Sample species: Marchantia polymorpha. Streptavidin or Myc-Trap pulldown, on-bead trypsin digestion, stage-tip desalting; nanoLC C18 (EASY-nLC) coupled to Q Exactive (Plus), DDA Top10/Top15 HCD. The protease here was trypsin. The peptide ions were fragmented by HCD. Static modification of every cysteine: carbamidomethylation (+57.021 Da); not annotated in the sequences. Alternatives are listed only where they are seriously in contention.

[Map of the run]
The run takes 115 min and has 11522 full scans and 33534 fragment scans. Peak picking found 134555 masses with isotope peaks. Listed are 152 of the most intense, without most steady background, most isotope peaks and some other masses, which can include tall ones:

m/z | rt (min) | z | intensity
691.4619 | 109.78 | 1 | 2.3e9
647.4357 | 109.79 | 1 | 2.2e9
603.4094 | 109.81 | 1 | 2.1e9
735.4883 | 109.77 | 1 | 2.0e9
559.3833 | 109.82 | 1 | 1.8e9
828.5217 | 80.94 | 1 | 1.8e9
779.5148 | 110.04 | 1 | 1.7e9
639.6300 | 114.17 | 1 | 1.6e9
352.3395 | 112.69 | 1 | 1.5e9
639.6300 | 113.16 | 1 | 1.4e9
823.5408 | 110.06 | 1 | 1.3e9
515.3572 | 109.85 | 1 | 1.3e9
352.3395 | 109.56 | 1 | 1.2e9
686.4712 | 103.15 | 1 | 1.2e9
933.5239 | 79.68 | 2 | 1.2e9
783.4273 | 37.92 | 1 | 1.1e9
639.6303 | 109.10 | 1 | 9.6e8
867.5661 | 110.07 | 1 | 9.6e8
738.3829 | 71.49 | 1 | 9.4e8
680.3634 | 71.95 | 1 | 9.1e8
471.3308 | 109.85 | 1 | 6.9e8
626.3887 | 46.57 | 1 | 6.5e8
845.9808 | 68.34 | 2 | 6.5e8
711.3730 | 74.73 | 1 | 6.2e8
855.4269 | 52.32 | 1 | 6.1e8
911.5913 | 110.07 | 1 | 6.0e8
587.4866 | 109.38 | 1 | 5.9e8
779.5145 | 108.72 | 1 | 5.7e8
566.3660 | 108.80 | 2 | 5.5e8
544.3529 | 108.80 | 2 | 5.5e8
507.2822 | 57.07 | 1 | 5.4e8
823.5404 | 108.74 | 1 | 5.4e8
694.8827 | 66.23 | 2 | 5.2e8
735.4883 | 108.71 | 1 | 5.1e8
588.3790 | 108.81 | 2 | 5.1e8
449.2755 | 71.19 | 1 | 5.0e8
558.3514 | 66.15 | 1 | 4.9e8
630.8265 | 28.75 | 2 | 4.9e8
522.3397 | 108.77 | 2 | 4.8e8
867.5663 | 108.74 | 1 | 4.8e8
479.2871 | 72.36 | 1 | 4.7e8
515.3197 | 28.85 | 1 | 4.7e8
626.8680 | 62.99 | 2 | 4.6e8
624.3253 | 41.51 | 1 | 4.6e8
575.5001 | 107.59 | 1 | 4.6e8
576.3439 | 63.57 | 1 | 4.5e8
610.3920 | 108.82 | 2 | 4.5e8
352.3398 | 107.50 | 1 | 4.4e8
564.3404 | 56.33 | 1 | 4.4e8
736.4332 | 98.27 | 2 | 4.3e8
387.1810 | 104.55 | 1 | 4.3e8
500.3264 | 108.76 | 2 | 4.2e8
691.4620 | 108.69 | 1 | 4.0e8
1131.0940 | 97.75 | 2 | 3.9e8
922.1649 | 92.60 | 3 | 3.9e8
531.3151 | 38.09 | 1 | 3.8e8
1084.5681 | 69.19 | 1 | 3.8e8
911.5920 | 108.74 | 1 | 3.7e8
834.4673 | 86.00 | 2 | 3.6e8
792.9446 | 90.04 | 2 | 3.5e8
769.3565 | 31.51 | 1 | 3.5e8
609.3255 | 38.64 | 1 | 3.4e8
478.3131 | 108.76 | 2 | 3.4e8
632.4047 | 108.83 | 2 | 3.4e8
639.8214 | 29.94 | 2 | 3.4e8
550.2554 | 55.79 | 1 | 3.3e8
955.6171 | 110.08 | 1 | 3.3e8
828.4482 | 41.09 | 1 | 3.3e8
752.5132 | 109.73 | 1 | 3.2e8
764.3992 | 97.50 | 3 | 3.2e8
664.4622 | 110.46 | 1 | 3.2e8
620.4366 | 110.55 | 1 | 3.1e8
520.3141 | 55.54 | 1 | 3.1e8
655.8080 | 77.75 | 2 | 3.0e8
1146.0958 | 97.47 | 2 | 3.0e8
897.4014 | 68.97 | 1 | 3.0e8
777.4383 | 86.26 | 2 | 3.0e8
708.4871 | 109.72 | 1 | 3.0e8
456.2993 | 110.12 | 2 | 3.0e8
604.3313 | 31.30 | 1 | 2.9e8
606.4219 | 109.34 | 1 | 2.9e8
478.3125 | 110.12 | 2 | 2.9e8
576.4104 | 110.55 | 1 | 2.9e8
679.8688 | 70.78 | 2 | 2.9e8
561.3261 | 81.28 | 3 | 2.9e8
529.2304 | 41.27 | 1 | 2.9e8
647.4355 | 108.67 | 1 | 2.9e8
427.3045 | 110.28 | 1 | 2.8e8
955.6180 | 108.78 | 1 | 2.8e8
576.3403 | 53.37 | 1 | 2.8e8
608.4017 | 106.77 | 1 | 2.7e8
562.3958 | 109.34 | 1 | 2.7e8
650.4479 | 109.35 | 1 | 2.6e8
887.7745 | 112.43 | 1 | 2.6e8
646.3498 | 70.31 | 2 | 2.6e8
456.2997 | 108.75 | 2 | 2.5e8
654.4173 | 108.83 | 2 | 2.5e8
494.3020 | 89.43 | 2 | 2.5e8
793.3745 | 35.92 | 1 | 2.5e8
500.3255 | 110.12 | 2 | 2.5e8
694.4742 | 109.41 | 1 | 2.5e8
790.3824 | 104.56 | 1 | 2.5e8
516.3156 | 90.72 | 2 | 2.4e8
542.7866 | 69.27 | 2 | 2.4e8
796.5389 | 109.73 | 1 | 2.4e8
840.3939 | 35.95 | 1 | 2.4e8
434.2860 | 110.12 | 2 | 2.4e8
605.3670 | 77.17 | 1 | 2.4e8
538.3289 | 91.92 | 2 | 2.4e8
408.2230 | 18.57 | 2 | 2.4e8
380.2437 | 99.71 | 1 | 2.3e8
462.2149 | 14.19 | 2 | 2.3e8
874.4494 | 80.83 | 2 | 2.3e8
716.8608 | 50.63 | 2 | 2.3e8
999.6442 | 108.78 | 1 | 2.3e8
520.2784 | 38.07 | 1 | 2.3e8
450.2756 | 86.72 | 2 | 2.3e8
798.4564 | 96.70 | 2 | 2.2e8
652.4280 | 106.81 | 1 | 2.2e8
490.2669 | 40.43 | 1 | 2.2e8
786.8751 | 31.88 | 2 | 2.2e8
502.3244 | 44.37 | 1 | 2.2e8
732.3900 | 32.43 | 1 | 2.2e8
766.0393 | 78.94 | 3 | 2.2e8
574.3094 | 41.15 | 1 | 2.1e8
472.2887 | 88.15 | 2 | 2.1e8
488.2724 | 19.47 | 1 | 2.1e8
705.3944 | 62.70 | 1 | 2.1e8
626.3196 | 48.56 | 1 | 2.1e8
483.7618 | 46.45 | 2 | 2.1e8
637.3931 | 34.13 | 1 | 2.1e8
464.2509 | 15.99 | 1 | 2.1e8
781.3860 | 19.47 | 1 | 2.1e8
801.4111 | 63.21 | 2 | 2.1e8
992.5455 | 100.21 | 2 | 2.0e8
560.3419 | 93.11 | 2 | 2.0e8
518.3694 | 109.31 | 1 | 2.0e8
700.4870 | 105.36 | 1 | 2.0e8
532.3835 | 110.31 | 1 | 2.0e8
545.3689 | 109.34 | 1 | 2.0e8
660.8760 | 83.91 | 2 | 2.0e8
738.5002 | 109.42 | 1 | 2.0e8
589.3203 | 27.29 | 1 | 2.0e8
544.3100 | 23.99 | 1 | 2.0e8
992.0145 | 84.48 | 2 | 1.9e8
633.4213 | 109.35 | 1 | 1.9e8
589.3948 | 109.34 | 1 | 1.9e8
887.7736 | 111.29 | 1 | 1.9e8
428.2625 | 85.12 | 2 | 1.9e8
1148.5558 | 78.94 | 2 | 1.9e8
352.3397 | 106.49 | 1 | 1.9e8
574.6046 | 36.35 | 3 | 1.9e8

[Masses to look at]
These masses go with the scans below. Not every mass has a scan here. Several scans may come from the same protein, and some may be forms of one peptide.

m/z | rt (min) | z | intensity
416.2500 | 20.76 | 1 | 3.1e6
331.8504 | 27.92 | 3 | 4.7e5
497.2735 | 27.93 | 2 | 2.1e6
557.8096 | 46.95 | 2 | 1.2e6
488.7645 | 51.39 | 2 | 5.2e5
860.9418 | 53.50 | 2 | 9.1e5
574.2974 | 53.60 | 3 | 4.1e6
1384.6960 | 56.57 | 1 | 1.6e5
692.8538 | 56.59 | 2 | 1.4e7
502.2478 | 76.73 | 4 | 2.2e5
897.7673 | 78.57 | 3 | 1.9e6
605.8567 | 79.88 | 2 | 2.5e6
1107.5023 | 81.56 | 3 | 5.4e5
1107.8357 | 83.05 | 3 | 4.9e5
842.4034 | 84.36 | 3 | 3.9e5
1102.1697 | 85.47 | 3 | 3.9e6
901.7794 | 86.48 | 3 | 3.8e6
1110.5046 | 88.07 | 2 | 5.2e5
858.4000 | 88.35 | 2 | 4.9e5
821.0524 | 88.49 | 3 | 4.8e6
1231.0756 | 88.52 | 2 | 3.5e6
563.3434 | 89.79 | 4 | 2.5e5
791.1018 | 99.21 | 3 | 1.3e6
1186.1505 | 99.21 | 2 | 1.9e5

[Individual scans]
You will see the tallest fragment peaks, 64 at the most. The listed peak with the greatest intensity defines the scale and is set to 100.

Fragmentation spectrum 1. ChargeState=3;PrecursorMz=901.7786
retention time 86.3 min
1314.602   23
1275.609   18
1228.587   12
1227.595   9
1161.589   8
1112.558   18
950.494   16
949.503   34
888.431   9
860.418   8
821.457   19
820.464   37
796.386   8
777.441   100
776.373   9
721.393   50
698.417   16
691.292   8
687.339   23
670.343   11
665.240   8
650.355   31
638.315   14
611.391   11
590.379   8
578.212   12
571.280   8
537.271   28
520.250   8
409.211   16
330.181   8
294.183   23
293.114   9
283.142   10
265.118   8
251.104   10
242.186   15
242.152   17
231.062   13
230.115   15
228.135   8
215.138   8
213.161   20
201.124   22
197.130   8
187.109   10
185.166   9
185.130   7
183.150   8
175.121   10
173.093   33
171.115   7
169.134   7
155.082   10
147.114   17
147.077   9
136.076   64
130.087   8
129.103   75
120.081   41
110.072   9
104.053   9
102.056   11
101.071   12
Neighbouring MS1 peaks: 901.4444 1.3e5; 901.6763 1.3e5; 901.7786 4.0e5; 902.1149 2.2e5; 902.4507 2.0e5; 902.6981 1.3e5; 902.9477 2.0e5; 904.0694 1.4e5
Peptide: LKIQQSPDYSDISDYEVALQDFK selected as M+1
Confidence: 99%
Could also be: -
Source protein: CBM20 domain-containing protein (Mp_6g15850, A0AAF6BSI0)
Assigned peaks: 147.114 [y1], 294.183 [y2], 409.211 [y3], 537.271 [y4], 650.355 [y5], 721.393 [y6], 820.464 [y7], 949.503 [y8], 1112.558 [y9], 1227.595 [y10], 242.186 [b2], 611.391 [b5], 698.417 [b6], 1275.609 [b11], 638.315 [b11^2+], 129.103 [y1-H2O], 130.087 [y1-NH3], 520.250 [y4-NH3], 169.134 [b3-H2O^2+], 171.115 [VA internal], 185.130 [AL internal], 201.124 [IS internal], 242.152 [IQ internal], 251.104 [YS internal], 265.118 [YE-CO internal], 293.114 [YE internal], 578.212 [PDYSD internal], 691.292 [PDYSDI internal], 101.071 [Q immonium], 102.056 [E immonium], 120.081 [F immonium], 136.076 [Y immonium]

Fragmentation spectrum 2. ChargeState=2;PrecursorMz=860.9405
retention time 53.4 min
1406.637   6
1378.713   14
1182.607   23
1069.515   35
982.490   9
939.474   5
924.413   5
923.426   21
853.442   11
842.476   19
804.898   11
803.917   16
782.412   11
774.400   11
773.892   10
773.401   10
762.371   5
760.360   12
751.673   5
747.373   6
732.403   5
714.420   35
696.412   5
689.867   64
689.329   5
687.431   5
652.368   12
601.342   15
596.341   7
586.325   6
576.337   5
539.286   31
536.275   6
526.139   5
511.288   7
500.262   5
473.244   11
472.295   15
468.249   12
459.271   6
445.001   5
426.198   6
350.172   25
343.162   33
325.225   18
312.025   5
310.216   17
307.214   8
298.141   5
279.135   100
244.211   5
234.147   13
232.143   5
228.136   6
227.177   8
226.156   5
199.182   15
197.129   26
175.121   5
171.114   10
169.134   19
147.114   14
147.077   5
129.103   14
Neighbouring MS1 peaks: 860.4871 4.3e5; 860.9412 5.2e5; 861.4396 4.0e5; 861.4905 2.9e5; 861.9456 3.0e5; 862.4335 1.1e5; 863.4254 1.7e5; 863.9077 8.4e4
Peptide: IGGDPVLSEAGEKYASK
Confidence: 99%
Could also be: -
Source protein: CBM20 domain-containing protein (Mp_6g15850, A0AAF6BSI0)
Assigned peaks: 147.114 [y1], 234.147 [y2], 468.249 [y4], 596.341 [y5], 782.412 [y7], 853.442 [y8], 982.490 [y9], 1069.515 [y10], 1182.607 [y11], 1378.713 [y13], 689.867 [y13^2+], 747.373 [y14^2+], 171.114 [b2], 228.136 [b3], 343.162 [b4], 539.286 [b6], 652.368 [b7], 939.474 [b10], 129.103 [y1-H2O], 511.288 [a6], 310.216 [PVL internal]

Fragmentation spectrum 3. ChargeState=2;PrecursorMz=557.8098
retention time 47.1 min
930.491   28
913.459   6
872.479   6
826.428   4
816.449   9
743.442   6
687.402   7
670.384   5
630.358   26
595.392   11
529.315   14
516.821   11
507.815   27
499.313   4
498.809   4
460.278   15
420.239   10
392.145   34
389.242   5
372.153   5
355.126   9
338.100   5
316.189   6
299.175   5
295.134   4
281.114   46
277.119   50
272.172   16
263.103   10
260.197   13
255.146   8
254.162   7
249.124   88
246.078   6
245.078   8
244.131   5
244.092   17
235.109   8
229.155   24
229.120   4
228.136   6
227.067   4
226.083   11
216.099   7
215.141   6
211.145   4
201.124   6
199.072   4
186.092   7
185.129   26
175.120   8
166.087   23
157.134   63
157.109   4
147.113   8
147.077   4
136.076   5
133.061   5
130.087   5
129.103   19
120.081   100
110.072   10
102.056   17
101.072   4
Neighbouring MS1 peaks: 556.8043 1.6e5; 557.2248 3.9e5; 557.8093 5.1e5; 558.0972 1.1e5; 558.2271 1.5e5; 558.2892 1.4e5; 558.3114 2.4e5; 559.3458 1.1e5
Peptide: ALNEQVAELK
Confidence: 99%
Could also be: -
Source protein: Calponin-homology (CH) domain-containing protein (Mp_5g19230, A0AAF6BJZ9)
Assigned peaks: 147.113 [y1], 260.197 [y2], 389.242 [y3], 460.278 [y4], 687.402 [y6], 816.449 [y7], 930.491 [y8], 185.129 [b2], 299.175 [b3], 129.103 [y1-H2O], 130.087 [y1-NH3], 670.384 [y6-NH3], 913.459 [y8-NH3], 157.134 [a2], 372.153 [NEQ internal], 101.072 [Q immonium], 102.056 [E immonium]

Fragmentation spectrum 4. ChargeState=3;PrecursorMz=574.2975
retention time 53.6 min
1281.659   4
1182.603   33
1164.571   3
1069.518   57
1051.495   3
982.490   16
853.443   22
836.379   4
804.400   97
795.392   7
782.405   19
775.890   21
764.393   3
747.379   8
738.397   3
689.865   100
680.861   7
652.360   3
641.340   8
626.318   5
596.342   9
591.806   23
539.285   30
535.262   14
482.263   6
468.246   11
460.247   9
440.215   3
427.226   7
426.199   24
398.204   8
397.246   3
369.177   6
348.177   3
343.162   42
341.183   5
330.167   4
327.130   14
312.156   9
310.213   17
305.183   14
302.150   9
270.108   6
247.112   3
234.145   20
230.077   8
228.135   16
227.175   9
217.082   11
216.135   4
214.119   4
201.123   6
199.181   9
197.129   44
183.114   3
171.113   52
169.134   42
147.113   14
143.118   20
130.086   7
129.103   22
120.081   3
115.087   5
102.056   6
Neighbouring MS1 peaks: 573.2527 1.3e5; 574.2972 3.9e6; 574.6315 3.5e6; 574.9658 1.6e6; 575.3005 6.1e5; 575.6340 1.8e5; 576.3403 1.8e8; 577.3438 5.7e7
Same neutral mass as scan 2, in a different charge state and at about the same time. The peaks in common include that scan's y5, y7, y8, y9, y10, y11, y13^2+ and y14^2+.
Peptide: IGGDPVLSEAGEKYASK
Confidence: 99%
Could also be: -
Source protein: CBM20 domain-containing protein (Mp_6g15850, A0AAF6BSI0)
Assigned peaks: 147.113 [y1], 234.145 [y2], 305.183 [y3], 468.246 [y4], 596.342 [y5], 782.405 [y7], 853.443 [y8], 427.226 [y8^2+], 982.490 [y9], 1069.518 [y10], 535.262 [y10^2+], 1182.603 [y11], 591.806 [y11^2+], 641.340 [y12^2+], 689.865 [y13^2+], 747.379 [y14^2+], 775.890 [y15^2+], 804.400 [y16^2+], 171.113 [b2], 228.135 [b3], 343.162 [b4], 440.215 [b5], 539.285 [b6], 129.103 [y1-H2O], 130.086 [y1-NH3], 216.135 [y2-H2O], 764.393 [y7-H2O], 680.861 [y13-H2O^2+], 795.392 [y16-H2O^2+], 143.118 [a2], 169.134 [PV-CO internal], 183.114 [LS-H2O internal], 197.129 [PV internal], 201.123 [LS internal], 217.082 [SE internal], 230.077 [GGD internal], 270.108 [GDP internal], 310.213 [PVL internal], 312.156 [DPV internal], 327.130 [GGDP internal], 330.167 [LSE internal], 369.177 [GDPV internal], 397.246 [PVLS internal], 102.056 [E immonium]

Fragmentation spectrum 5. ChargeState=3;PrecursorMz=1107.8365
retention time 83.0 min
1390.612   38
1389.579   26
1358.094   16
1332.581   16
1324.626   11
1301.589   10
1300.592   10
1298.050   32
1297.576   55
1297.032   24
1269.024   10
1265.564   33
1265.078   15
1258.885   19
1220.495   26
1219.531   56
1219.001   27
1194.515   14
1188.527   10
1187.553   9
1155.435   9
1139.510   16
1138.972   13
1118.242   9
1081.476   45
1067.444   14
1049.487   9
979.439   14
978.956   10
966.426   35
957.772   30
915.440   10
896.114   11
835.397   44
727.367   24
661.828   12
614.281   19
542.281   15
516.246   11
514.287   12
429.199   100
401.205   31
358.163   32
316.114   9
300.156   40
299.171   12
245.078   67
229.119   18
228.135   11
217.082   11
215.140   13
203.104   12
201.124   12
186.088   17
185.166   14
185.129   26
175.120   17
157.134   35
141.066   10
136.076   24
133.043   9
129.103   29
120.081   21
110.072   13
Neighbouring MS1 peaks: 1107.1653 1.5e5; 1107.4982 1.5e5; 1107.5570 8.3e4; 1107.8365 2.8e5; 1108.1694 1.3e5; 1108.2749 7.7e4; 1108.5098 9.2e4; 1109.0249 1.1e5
Peptide: ALDEINAGVCDGM[+15.9949]TYEEIKIDMPEEYAAR selected as M+2
Confidence: 90%
Could also be: -
Source protein: CBM20 domain-containing protein (Mp_6g15850, A0AAF6BSI0)
Assigned peaks: 175.120 [y1], 835.397 [y7], 966.426 [y8], 1081.476 [y9], 661.828 [y11^2+], 1219.001 [y20^2+], 1332.581 [y23^2+], 1389.579 [y24^2+], 185.129 [b2], 300.156 [b3], 429.199 [b4], 542.281 [b5], 727.367 [b7], 1300.592 [y23-CH4SO^2+], 157.134 [a2], 401.205 [a4], 514.287 [a5], 228.135 [AGV internal], 299.171 [INA internal], 358.163 [LDE internal], 133.043 [C(cam) immonium], 136.076 [Y immonium]

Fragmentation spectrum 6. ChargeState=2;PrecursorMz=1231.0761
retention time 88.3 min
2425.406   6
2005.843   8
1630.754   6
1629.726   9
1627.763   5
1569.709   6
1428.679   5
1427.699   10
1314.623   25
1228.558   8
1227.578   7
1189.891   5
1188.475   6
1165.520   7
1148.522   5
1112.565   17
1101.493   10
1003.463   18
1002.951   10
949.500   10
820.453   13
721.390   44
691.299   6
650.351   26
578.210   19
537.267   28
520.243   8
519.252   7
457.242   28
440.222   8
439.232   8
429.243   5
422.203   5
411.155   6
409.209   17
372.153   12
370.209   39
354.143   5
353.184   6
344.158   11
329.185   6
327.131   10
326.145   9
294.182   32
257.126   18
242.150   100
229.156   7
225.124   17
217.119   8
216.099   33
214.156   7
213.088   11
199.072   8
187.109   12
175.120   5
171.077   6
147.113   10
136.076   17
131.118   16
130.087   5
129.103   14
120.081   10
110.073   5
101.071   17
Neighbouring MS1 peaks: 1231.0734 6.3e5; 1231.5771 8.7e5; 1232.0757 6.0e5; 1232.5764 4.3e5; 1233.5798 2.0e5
Peptide: IQQSPDYSDISDYEVALQDFK
Confidence: 99%
Could also be: -
Source protein: CBM20 domain-containing protein (Mp_6g15850, A0AAF6BSI0)
Assigned peaks: 147.113 [y1], 294.182 [y2], 409.209 [y3], 537.267 [y4], 650.351 [y5], 721.390 [y6], 820.453 [y7], 949.500 [y8], 1112.565 [y9], 1314.623 [y11], 1427.699 [y12], 1002.951 [y17^2+], 242.150 [b2], 370.209 [b3], 457.242 [b4], 129.103 [y1-H2O], 130.087 [y1-NH3], 519.252 [y4-H2O], 520.243 [y4-NH3], 1101.493 [y19-H2O^2+], 1165.520 [y20-H2O^2+], 225.124 [b2-NH3], 353.184 [b3-NH3], 439.232 [b4-H2O], 214.156 [a2], 429.243 [a4], 213.088 [PD internal], 216.099 [QS internal], 257.126 [QQ internal], 326.145 [QQS-H2O internal], 344.158 [QQS internal], 578.210 [PDYSD internal], 101.071 [Q immonium], 120.081 [F immonium], 136.076 [Y immonium]

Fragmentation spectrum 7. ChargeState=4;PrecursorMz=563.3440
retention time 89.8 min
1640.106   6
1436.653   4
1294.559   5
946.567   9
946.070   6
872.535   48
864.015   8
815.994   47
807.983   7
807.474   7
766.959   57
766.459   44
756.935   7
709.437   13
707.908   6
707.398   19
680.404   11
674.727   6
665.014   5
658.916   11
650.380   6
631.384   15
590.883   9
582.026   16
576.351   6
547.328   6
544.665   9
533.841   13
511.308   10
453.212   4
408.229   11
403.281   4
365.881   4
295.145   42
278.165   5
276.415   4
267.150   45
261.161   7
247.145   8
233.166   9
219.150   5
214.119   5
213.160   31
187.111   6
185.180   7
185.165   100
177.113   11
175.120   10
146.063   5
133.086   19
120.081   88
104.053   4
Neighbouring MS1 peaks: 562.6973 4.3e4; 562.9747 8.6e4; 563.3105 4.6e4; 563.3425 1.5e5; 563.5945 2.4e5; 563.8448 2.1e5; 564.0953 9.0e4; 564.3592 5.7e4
Peptide: IVFFLVNTHITPRPILLTR
Confidence: 99%
Could also be: -
Source protein: CBM20 domain-containing protein (Mp_6g15850, A0AAF6BSI0)
Assigned peaks: 175.120 [y1], 533.841 [y9^2+], 658.916 [y11^2+], 709.437 [y12^2+], 766.459 [y13^2+], 511.308 [y13^3+], 815.994 [y14^2+], 872.535 [y15^2+], 582.026 [y15^3+], 946.070 [y16^2+], 213.160 [b2], 807.474 [y14-NH3^2+], 864.015 [y15-NH3^2+], 185.165 [a2], 214.119 [VN internal], 219.150 [VF-CO internal], 233.166 [FL-CO internal], 247.145 [VF internal], 261.161 [FL internal], 267.150 [FF-CO internal], 295.145 [FF internal], 408.229 [FFL internal], 120.081 [F immonium], 766.959 [y13^2+ isotope], 807.983 [y14-NH3^2+ isotope], 946.567 [y16^2+ isotope]

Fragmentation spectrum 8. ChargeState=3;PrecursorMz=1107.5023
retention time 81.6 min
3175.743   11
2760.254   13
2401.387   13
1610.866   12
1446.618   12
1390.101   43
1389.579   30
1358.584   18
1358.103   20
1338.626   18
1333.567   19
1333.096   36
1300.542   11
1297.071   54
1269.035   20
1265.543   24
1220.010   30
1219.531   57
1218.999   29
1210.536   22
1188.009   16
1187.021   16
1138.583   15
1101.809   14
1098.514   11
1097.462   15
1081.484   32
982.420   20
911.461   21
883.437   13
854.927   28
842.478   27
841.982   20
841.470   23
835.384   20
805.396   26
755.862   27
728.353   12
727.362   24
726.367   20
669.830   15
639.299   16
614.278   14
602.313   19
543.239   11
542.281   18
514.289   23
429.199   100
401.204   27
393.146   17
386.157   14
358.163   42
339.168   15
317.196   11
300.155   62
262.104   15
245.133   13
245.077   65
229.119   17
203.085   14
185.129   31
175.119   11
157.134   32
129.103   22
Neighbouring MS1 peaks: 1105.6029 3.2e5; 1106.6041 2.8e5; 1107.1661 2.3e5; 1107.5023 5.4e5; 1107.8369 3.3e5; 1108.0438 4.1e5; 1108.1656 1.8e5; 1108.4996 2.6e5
Peptide: ALDEINAGVCDGMTYEEIKIDM[+15.9949]PEEYAAR selected as M+1
Confidence: 95%
Could also be: -
Source protein: CBM20 domain-containing protein (Mp_6g15850, A0AAF6BSI0)
Assigned peaks: 175.119 [y1], 317.196 [y3], 835.384 [y7], 982.420 [y8], 1097.462 [y9], 1210.536 [y10], 1338.626 [y11], 669.830 [y11^2+], 726.367 [y12^2+], 1081.484 [y18^2+], 1218.999 [y20^2+], 1297.071 [y22^2+], 1389.579 [y24^2+], 185.129 [b2], 300.155 [b3], 429.199 [b4], 542.281 [b5], 727.362 [b7], 883.437 [b9], 1187.021 [y20-CH4SO^2+], 639.299 [b6-NH3], 157.134 [a2], 401.204 [a4], 514.289 [a5], 358.163 [LDE internal]

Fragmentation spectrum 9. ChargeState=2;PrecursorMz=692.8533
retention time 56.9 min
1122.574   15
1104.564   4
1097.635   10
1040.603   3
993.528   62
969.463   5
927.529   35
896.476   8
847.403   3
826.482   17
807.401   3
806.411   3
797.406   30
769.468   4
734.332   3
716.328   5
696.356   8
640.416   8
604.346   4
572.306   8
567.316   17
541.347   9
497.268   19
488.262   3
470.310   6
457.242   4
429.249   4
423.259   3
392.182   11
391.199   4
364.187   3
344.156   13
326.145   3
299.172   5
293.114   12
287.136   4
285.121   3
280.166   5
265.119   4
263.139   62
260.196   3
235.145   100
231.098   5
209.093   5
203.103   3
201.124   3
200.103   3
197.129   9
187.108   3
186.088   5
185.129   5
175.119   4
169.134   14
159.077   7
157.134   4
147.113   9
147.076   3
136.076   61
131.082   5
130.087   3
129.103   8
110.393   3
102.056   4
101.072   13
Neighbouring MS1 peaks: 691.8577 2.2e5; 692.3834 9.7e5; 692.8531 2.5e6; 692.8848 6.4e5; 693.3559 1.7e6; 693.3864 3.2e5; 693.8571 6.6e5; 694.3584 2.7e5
Peptide: VYEPVTEGSYIK
Confidence: 99%
Could also be: -
Source protein: CBM20 domain-containing protein (Mp_6g15850, A0AAF6BSI0)
Assigned peaks: 147.113 [y1], 260.196 [y2], 423.259 [y3], 567.316 [y5], 696.356 [y6], 797.406 [y7], 896.476 [y8], 993.528 [y9], 497.268 [y9^2+], 1122.574 [y10], 263.139 [b2], 392.182 [b3], 129.103 [y1-H2O], 130.087 [y1-NH3], 488.262 [y9-H2O^2+], 1104.564 [y10-H2O], 235.145 [a2], 364.187 [a3], 169.134 [PV-CO internal], 197.129 [PV internal], 201.124 [VT internal], 203.103 [TE-CO internal], 231.098 [TE internal], 265.119 [YE-CO internal], 293.114 [YE internal], 102.056 [E immonium], 136.076 [Y immonium]

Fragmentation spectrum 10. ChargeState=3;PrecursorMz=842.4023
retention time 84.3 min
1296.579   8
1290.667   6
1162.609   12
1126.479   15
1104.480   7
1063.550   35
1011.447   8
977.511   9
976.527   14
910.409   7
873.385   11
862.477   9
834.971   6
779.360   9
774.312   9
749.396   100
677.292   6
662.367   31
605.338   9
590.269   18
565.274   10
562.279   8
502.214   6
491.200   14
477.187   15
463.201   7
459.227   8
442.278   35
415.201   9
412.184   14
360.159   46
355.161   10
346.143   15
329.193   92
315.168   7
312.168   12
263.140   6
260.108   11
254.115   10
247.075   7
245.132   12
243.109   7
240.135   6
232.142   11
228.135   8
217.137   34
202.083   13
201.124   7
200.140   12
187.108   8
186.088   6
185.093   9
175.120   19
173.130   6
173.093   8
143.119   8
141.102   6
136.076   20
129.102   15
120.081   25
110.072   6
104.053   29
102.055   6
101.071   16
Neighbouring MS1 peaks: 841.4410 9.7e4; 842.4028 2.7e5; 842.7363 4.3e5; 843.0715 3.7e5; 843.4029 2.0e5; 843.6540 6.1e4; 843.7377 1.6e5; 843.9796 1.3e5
Peptide: MIDMVSGQGGQMQVSNISGYLPGR
Confidence: 99%
Could also be: -
Source protein: CBM20 domain-containing protein (Mp_6g15850, A0AAF6BSI0)
Assigned peaks: 175.120 [y1], 232.142 [y2], 329.193 [y3], 442.278 [y4], 605.338 [y5], 662.367 [y6], 749.396 [y7], 862.477 [y8], 976.527 [y9], 1063.550 [y10], 1162.609 [y11], 1290.667 [y12], 245.132 [b2], 360.159 [b3], 491.200 [b4], 590.269 [b5], 677.292 [b6], 1104.480 [b11], 312.168 [y3-NH3], 217.137 [a2], 463.201 [a4], 173.130 [IS-CO internal], 186.088 [GQ internal], 187.108 [VS internal], 200.140 [QV-CO internal], 201.124 [IS internal], 202.083 [SN internal], 228.135 [QV internal], 243.109 [GQG internal], 247.075 [DM internal], 260.108 [QM internal], 315.168 [QVS internal], 346.143 [DMV internal], 459.227 [IDMV internal], 101.071 [Q immonium], 104.053 [M immonium], 136.076 [Y immonium]

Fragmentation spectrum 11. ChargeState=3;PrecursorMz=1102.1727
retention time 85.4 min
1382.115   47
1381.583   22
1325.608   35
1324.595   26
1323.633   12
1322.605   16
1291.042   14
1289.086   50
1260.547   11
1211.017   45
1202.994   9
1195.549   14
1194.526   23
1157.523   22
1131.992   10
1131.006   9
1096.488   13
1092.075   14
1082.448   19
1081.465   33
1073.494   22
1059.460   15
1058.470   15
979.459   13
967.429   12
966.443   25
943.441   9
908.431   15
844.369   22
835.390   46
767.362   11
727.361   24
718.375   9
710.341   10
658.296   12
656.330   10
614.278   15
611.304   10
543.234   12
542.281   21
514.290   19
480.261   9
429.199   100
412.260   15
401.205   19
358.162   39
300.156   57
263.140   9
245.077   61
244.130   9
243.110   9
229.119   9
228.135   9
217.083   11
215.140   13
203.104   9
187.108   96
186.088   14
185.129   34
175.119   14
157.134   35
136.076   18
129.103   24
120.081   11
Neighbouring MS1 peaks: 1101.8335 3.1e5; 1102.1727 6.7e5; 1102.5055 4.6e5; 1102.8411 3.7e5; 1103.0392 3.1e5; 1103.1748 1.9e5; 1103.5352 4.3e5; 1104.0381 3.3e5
Peptide: ALDEINAGVCDGMTYEEIKIDMPEEYAAR selected as M+1
Confidence: 99%
Could also be: -
Source protein: CBM20 domain-containing protein (Mp_6g15850, A0AAF6BSI0)
Assigned peaks: 175.119 [y1], 480.261 [y4], 835.390 [y7], 966.443 [y8], 1081.465 [y9], 1194.526 [y10], 718.375 [y12^2+], 979.459 [y16^2+], 1073.494 [y18^2+], 1131.006 [y19^2+], 1211.017 [y20^2+], 1260.547 [y21^2+], 1289.086 [y22^2+], 1324.595 [y23^2+], 1381.583 [y24^2+], 185.129 [b2], 300.156 [b3], 429.199 [b4], 542.281 [b5], 656.330 [b6], 727.361 [b7], 710.341 [b7-NH3], 767.362 [b8-NH3], 157.134 [a2], 401.205 [a4], 514.290 [a5], 186.088 [NA internal], 217.083 [DE-CO internal], 228.135 [IN internal], 229.119 [LD internal], 243.110 [NAG internal], 245.077 [DE internal], 358.162 [LDE internal], 136.076 [Y immonium]

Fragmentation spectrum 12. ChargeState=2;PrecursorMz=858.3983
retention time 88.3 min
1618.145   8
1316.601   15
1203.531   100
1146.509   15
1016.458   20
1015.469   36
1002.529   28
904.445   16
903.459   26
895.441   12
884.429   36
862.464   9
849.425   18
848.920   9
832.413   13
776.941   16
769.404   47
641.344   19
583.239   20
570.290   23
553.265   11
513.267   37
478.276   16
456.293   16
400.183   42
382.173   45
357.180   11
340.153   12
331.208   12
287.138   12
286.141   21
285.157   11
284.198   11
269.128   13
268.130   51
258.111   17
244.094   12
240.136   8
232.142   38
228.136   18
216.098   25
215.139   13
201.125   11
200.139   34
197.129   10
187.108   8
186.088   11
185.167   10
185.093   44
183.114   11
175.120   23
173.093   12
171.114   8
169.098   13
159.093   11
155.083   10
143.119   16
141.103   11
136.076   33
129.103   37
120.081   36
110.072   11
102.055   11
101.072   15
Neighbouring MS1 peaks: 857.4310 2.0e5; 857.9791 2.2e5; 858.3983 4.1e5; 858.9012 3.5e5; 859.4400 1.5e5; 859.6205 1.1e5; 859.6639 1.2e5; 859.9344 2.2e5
Peptide: [+42.0106]-AATNIGMMDGAYFVGR
Confidence: 99%
Could also be: -
Source protein: Calponin-homology (CH) domain-containing protein (Mp_5g19230, A0AAF6BJZ9)
Assigned peaks: 175.120 [y1], 232.142 [y2], 331.208 [y3], 478.276 [y4], 641.344 [y5], 769.404 [y7], 884.429 [y8], 1015.469 [y9], 1146.509 [y10], 1203.531 [y11], 1316.601 [y12], 185.093 [b2], 286.141 [b3], 400.183 [b4], 513.267 [b5], 570.290 [b6], 268.130 [b3-H2O], 382.173 [b4-H2O], 553.265 [b6-NH3], 143.119 [IG-CO internal], 155.083 [AT-H2O internal], 171.114 [IG internal], 173.093 [AT internal], 200.139 [NI-CO internal], 216.098 [TN internal], 228.136 [NI internal], 244.094 [DGA internal], 269.128 [ATN-H2O internal], 285.157 [NIG internal], 287.138 [ATN internal], 120.081 [F immonium], 136.076 [Y immonium]

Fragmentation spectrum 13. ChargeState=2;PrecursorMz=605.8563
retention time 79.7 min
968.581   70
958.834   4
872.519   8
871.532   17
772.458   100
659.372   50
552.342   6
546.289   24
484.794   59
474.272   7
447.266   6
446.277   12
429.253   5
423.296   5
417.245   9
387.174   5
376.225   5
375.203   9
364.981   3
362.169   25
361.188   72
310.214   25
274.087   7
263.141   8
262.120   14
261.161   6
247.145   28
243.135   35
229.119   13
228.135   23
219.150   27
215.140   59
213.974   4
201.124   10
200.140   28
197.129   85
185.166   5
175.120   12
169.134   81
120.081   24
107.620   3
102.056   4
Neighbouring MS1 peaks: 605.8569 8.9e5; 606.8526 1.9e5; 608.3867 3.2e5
Peptide: LEPVIIELER
Confidence: 99%
Could also be: -
Source protein: CBM20 domain-containing protein (Mp_6g15850, A0AAF6BSI0)
Assigned peaks: 175.120 [y1], 417.245 [y3], 546.289 [y4], 659.372 [y5], 772.458 [y6], 871.532 [y7], 968.581 [y8], 484.794 [y8^2+], 243.135 [b2], 552.342 [b5], 215.140 [a2], 169.134 [PV-CO internal], 197.129 [PV internal], 310.214 [PVI internal], 423.296 [PVII internal], 102.056 [E immonium]

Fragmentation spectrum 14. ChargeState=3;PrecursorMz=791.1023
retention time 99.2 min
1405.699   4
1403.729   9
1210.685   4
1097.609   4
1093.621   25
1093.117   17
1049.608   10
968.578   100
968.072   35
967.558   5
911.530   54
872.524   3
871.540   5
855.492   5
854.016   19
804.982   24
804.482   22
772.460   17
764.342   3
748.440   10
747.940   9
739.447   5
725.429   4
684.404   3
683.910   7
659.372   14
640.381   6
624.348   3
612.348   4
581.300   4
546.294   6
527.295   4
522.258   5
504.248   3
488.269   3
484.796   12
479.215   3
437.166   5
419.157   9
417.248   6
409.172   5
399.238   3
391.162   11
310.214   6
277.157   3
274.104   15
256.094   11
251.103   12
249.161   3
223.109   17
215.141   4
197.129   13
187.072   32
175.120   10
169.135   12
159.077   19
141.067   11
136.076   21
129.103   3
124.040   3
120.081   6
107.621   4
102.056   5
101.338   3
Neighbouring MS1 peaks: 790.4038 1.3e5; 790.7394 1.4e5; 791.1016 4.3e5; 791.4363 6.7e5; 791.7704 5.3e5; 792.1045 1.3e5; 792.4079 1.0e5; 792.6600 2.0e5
Relative to scan 13, the neutral mass is about 1160.59 Da heavier. Recurring here: that scan's y1, y3, y4, y5, y6, y7, y8 and y8^2+. Shifted by that mass: that scan's b2 to 1403.729 (b12 here).
Peptide: GESYLDVIQRLEPVIIELER
Confidence: 99%
Could also be: -
Source protein: CBM20 domain-containing protein (Mp_6g15850, A0AAF6BSI0)
Assigned peaks: 175.120 [y1], 417.248 [y3], 546.294 [y4], 659.372 [y5], 772.460 [y6], 871.540 [y7], 968.578 [y8], 484.796 [y8^2+], 1097.609 [y9], 683.910 [y11^2+], 747.940 [y12^2+], 804.482 [y13^2+], 854.016 [y14^2+], 911.530 [y15^2+], 968.072 [y16^2+], 1049.608 [y17^2+], 1093.117 [y18^2+], 187.072 [b2], 274.104 [b3], 437.166 [b4], 764.342 [b7], 581.300 [b10^2+], 1403.729 [b12], 399.238 [y3-H2O], 256.094 [b3-H2O], 419.157 [b4-H2O], 159.077 [a2], 409.172 [a4], 169.135 [PV-CO internal], 197.129 [PV internal], 223.109 [SY-CO internal], 249.161 [YL-CO internal], 251.103 [SY internal], 277.157 [YL internal], 310.214 [PVI internal], 479.215 [SYLD internal], 527.295 [QRLE internal], 102.056 [E immonium], 136.076 [Y immonium], 748.440 [y12^2+ isotope], 804.982 [y13^2+ isotope], 1093.621 [y18^2+ isotope]

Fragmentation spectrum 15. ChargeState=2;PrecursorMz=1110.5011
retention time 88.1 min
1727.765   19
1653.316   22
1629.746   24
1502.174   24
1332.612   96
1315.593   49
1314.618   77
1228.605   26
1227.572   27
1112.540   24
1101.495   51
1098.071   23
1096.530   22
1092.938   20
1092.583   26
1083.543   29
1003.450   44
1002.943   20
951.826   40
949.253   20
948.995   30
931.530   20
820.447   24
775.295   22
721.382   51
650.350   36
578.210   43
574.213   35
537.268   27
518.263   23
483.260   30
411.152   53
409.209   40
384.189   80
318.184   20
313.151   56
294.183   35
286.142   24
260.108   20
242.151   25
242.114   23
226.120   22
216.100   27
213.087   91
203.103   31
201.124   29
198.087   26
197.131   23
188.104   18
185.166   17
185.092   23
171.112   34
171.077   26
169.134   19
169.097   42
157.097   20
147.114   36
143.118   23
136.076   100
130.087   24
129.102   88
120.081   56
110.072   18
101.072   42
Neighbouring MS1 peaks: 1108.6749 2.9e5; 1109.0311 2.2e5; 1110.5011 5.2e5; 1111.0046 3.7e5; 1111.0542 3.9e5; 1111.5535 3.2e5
Compared with scan 6, the neutral mass is about 241.15 Da lighter. The peaks in common include scan 6's y2, y3, y4, y5, y6, y7, y11 and y17^2+.
Peptide: QSPDYSDISDYEVALQDFK
Confidence: 99%
Could also be: -
Source protein: CBM20 domain-containing protein (Mp_6g15850, A0AAF6BSI0)
Assigned peaks: 147.114 [y1], 294.183 [y2], 409.209 [y3], 537.268 [y4], 650.350 [y5], 721.382 [y6], 820.447 [y7], 1227.572 [y10], 1314.618 [y11], 1629.746 [y14], 1002.943 [y17^2+], 216.100 [b2], 313.151 [b3], 129.102 [y1-H2O], 130.087 [y1-NH3], 198.087 [b2-H2O], 411.152 [b4-NH3], 574.213 [b5-NH3], 775.295 [b7-H2O], 101.072 [a1], 188.104 [a2], 1101.495 [precursor-H2O^2+], 143.118 [VA-CO internal], 157.097 [SP-CO internal], 171.112 [VA internal], 185.092 [SP internal], 201.124 [IS internal], 213.087 [PD internal], 242.151 [LQ internal], 578.210 [PDYSD internal], 120.081 [F immonium], 136.076 [Y immonium], 1003.450 [y17^2+ isotope]

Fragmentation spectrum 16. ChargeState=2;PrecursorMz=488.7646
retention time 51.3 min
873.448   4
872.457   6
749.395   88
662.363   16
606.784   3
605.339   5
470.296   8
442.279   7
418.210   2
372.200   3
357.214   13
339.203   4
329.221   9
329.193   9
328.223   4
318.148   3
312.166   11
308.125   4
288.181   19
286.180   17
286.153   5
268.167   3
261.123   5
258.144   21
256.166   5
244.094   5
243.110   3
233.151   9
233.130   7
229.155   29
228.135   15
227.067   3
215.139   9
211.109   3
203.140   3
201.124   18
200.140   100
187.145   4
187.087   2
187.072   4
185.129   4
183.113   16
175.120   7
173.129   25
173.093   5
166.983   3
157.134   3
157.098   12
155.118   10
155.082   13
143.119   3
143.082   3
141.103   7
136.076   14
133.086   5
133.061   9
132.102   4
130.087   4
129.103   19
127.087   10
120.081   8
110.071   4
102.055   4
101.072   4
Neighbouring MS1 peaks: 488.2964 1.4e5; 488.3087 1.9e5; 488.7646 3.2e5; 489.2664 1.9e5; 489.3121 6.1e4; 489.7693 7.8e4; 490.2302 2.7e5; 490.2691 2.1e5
Against scan 10, this peptide measures about 1548.67 Da lighter. Shared peaks include that scan's y1, y3, y4, y5, y6 and y7.
Peptide: NISGYLPGR
Confidence: 99%
Could also be: -
Source protein: CBM20 domain-containing protein (Mp_6g15850, A0AAF6BSI0)
Assigned peaks: 175.120 [y1], 329.193 [y3], 442.279 [y4], 605.339 [y5], 662.363 [y6], 749.395 [y7], 228.135 [b2], 312.166 [y3-NH3], 211.109 [b2-NH3], 200.140 [a2], 127.087 [PG-CO internal], 155.082 [PG internal], 173.129 [IS-CO internal], 183.113 [IS-H2O internal], 201.124 [IS internal], 258.144 [ISG internal], 268.167 [LPG internal], 308.125 [SGY internal], 136.076 [Y immonium]

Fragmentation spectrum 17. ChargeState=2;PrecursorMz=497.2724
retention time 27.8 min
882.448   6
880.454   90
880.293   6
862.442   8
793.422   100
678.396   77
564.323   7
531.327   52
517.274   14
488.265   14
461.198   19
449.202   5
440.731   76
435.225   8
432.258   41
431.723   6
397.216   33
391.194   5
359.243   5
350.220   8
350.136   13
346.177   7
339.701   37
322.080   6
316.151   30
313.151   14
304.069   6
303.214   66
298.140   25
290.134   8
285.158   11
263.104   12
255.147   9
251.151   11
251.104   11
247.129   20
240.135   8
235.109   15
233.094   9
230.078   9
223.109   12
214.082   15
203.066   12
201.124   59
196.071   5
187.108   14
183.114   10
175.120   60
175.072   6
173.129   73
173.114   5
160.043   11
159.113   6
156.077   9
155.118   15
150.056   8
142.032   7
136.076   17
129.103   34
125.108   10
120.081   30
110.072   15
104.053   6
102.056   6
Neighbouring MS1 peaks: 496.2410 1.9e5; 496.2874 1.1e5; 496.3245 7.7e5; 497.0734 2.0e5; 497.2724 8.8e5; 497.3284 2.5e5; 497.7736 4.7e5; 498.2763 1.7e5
Peptide: LSDFVEKR
Confidence: 99%
Could also be: -
Source protein: CBM20 domain-containing protein (Mp_6g15850, A0AAF6BSI0)
Assigned peaks: 175.120 [y1], 303.214 [y2], 432.258 [y3], 531.327 [y4], 678.396 [y5], 339.701 [y5^2+], 793.422 [y6], 397.216 [y6^2+], 880.454 [y7], 440.731 [y7^2+], 201.124 [b2], 316.151 [b3], 862.442 [y7-H2O], 431.723 [y7-H2O^2+], 183.114 [b2-H2O], 298.140 [b3-H2O], 173.129 [a2], 488.265 [precursor-H2O^2+], 175.072 [SD-CO internal], 203.066 [SD internal], 235.109 [DF-CO internal], 263.104 [DF internal], 350.136 [SDF internal], 449.202 [SDFV internal], 102.056 [E immonium], 120.081 [F immonium]

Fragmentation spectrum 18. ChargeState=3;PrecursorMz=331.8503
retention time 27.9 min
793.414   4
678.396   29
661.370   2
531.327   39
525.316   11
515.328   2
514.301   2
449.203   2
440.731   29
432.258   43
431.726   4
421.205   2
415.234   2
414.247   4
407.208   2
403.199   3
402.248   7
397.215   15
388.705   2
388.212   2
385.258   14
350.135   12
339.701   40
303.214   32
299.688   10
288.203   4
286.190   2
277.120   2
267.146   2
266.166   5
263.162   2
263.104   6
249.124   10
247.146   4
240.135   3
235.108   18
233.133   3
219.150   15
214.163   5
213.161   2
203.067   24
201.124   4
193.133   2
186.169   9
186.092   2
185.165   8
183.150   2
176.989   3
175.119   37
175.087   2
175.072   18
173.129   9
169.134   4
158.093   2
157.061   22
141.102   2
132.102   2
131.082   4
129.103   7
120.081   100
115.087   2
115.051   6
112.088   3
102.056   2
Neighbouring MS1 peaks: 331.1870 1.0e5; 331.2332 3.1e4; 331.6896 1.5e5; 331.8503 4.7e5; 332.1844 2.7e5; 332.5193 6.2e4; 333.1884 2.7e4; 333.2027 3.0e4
The same neutral mass as scan 17, at another charge and at about the same time. The peaks in common include scan 17's y2, y3, y4, y5, y5^2+, y6, y6^2+ and y7^2+.
Peptide: LSDFVEKR
Confidence: 99%
Could also be: -
Source protein: CBM20 domain-containing protein (Mp_6g15850, A0AAF6BSI0)
Assigned peaks: 175.119 [y1], 303.214 [y2], 432.258 [y3], 531.327 [y4], 266.166 [y4^2+], 678.396 [y5], 339.701 [y5^2+], 793.414 [y6], 397.215 [y6^2+], 440.731 [y7^2+], 201.124 [b2], 158.093 [y1-NH3], 286.190 [y2-NH3], 414.247 [y3-H2O], 415.234 [y3-NH3], 514.301 [y4-NH3], 661.370 [y5-NH3], 388.212 [y6-H2O^2+], 388.705 [y6-NH3^2+], 431.726 [y7-H2O^2+], 173.129 [a2], 175.072 [SD-CO internal], 203.067 [SD internal], 219.150 [FV-CO internal], 235.108 [DF-CO internal], 247.146 [FV internal], 263.104 [DF internal], 350.135 [SDF internal], 449.203 [SDFV internal], 102.056 [E immonium], 112.088 [R-NH3 immonium], 120.081 [F immonium]

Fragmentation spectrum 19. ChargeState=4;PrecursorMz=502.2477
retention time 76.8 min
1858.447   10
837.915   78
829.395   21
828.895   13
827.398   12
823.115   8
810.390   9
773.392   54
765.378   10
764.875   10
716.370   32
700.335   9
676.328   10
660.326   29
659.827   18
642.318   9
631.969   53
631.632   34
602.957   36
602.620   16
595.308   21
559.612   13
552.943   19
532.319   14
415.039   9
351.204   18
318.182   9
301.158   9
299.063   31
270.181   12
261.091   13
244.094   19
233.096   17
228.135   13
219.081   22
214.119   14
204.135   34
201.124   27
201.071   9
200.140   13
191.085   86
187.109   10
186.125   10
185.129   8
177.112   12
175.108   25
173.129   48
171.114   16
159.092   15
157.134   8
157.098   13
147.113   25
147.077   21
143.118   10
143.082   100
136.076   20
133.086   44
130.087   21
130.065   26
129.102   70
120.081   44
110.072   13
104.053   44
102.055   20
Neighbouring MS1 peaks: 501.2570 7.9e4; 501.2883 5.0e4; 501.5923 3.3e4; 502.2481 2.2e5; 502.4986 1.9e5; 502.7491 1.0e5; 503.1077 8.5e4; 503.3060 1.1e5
Peptide: LSMENLEKERDFYFGK
Confidence: 99%
Could also be: -
Source protein: Calponin-homology (CH) domain-containing protein (Mp_5g19230, A0AAF6BJZ9)
Assigned peaks: 147.113 [y1], 204.135 [y2], 351.204 [y3], 595.308 [y9^2+], 659.827 [y10^2+], 716.370 [y11^2+], 773.392 [y12^2+], 837.915 [y13^2+], 602.620 [y14^3+], 631.632 [y15^3+], 201.124 [b2], 129.102 [y1-H2O], 130.087 [y1-NH3], 186.125 [y2-H2O], 187.109 [y2-NH3], 764.875 [y12-NH3^2+], 829.395 [y13-NH3^2+], 173.129 [a2], 102.055 [E immonium], 104.053 [M immonium], 120.081 [F immonium], 136.076 [Y immonium], 631.969 [y15^3+ isotope], 660.326 [y10^2+ isotope], 765.378 [y12-NH3^2+ isotope]

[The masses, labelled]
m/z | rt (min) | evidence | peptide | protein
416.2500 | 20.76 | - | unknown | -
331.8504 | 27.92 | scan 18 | LSDFVEKR | CBM20 domain-containing protein (A0AAF6BSI0)
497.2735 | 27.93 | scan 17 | LSDFVEKR | CBM20 domain-containing protein (A0AAF6BSI0)
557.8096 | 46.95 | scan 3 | ALNEQVAELK | Calponin-homology (CH) domain-containing protein (A0AAF6BJZ9)
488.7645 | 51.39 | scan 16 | NISGYLPGR | CBM20 domain-containing protein (A0AAF6BSI0)
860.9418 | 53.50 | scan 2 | IGGDPVLSEAGEKYASK | CBM20 domain-containing protein (A0AAF6BSI0)
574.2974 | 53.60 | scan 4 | IGGDPVLSEAGEKYASK | CBM20 domain-containing protein (A0AAF6BSI0)
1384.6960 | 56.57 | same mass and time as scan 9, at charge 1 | VYEPVTEGSYIK | CBM20 domain-containing protein (A0AAF6BSI0)
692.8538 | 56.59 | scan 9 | VYEPVTEGSYIK | CBM20 domain-containing protein (A0AAF6BSI0)
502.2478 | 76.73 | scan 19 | LSMENLEKERDFYFGK | Calponin-homology (CH) domain-containing protein (A0AAF6BJZ9)
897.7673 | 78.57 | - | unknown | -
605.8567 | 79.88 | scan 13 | LEPVIIELER | CBM20 domain-containing protein (A0AAF6BSI0)
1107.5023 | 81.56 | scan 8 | ALDEINAGVCDGMTYEEIKIDM[+15.9949]PEEYAAR selected as M+1 | CBM20 domain-containing protein (A0AAF6BSI0)
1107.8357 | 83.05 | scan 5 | ALDEINAGVCDGM[+15.9949]TYEEIKIDMPEEYAAR selected as M+2 | CBM20 domain-containing protein (A0AAF6BSI0)
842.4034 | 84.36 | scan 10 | MIDMVSGQGGQMQVSNISGYLPGR | CBM20 domain-containing protein (A0AAF6BSI0)
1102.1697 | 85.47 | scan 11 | ALDEINAGVCDGMTYEEIKIDMPEEYAAR selected as M+1 | CBM20 domain-containing protein (A0AAF6BSI0)
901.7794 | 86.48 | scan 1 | LKIQQSPDYSDISDYEVALQDFK selected as M+1 | CBM20 domain-containing protein (A0AAF6BSI0)
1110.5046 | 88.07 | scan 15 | QSPDYSDISDYEVALQDFK | CBM20 domain-containing protein (A0AAF6BSI0)
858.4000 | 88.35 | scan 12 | [+42.0106]-AATNIGMMDGAYFVGR | Calponin-homology (CH) domain-containing protein (A0AAF6BJZ9)
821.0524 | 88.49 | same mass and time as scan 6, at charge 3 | IQQSPDYSDISDYEVALQDFK | CBM20 domain-containing protein (A0AAF6BSI0)
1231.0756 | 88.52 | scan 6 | IQQSPDYSDISDYEVALQDFK | CBM20 domain-containing protein (A0AAF6BSI0)
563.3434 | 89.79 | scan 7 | IVFFLVNTHITPRPILLTR | CBM20 domain-containing protein (A0AAF6BSI0)
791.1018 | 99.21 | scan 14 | GESYLDVIQRLEPVIIELER | CBM20 domain-containing protein (A0AAF6BSI0)
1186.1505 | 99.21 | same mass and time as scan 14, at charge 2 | GESYLDVIQRLEPVIIELER | CBM20 domain-containing protein (A0AAF6BSI0)

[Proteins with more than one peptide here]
- Scans 1, 2, 4, 5, 6, 7, 8, 9, 10, 11, 13, 14, 15, 16, 17 and 18: 12 peptides of CBM20 domain-containing protein (Mp_6g15850, A0AAF6BSI0). These scans cover residues 496-518, 527-581, 593-617, 651-679 and 691-710 of its 768 residues.
- Scans 3, 12 and 19: 3 peptides of Calponin-homology (CH) domain-containing protein (Mp_5g19230, A0AAF6BJZ9). These scans cover residues 44-59 and 274-299 of its 441 residues.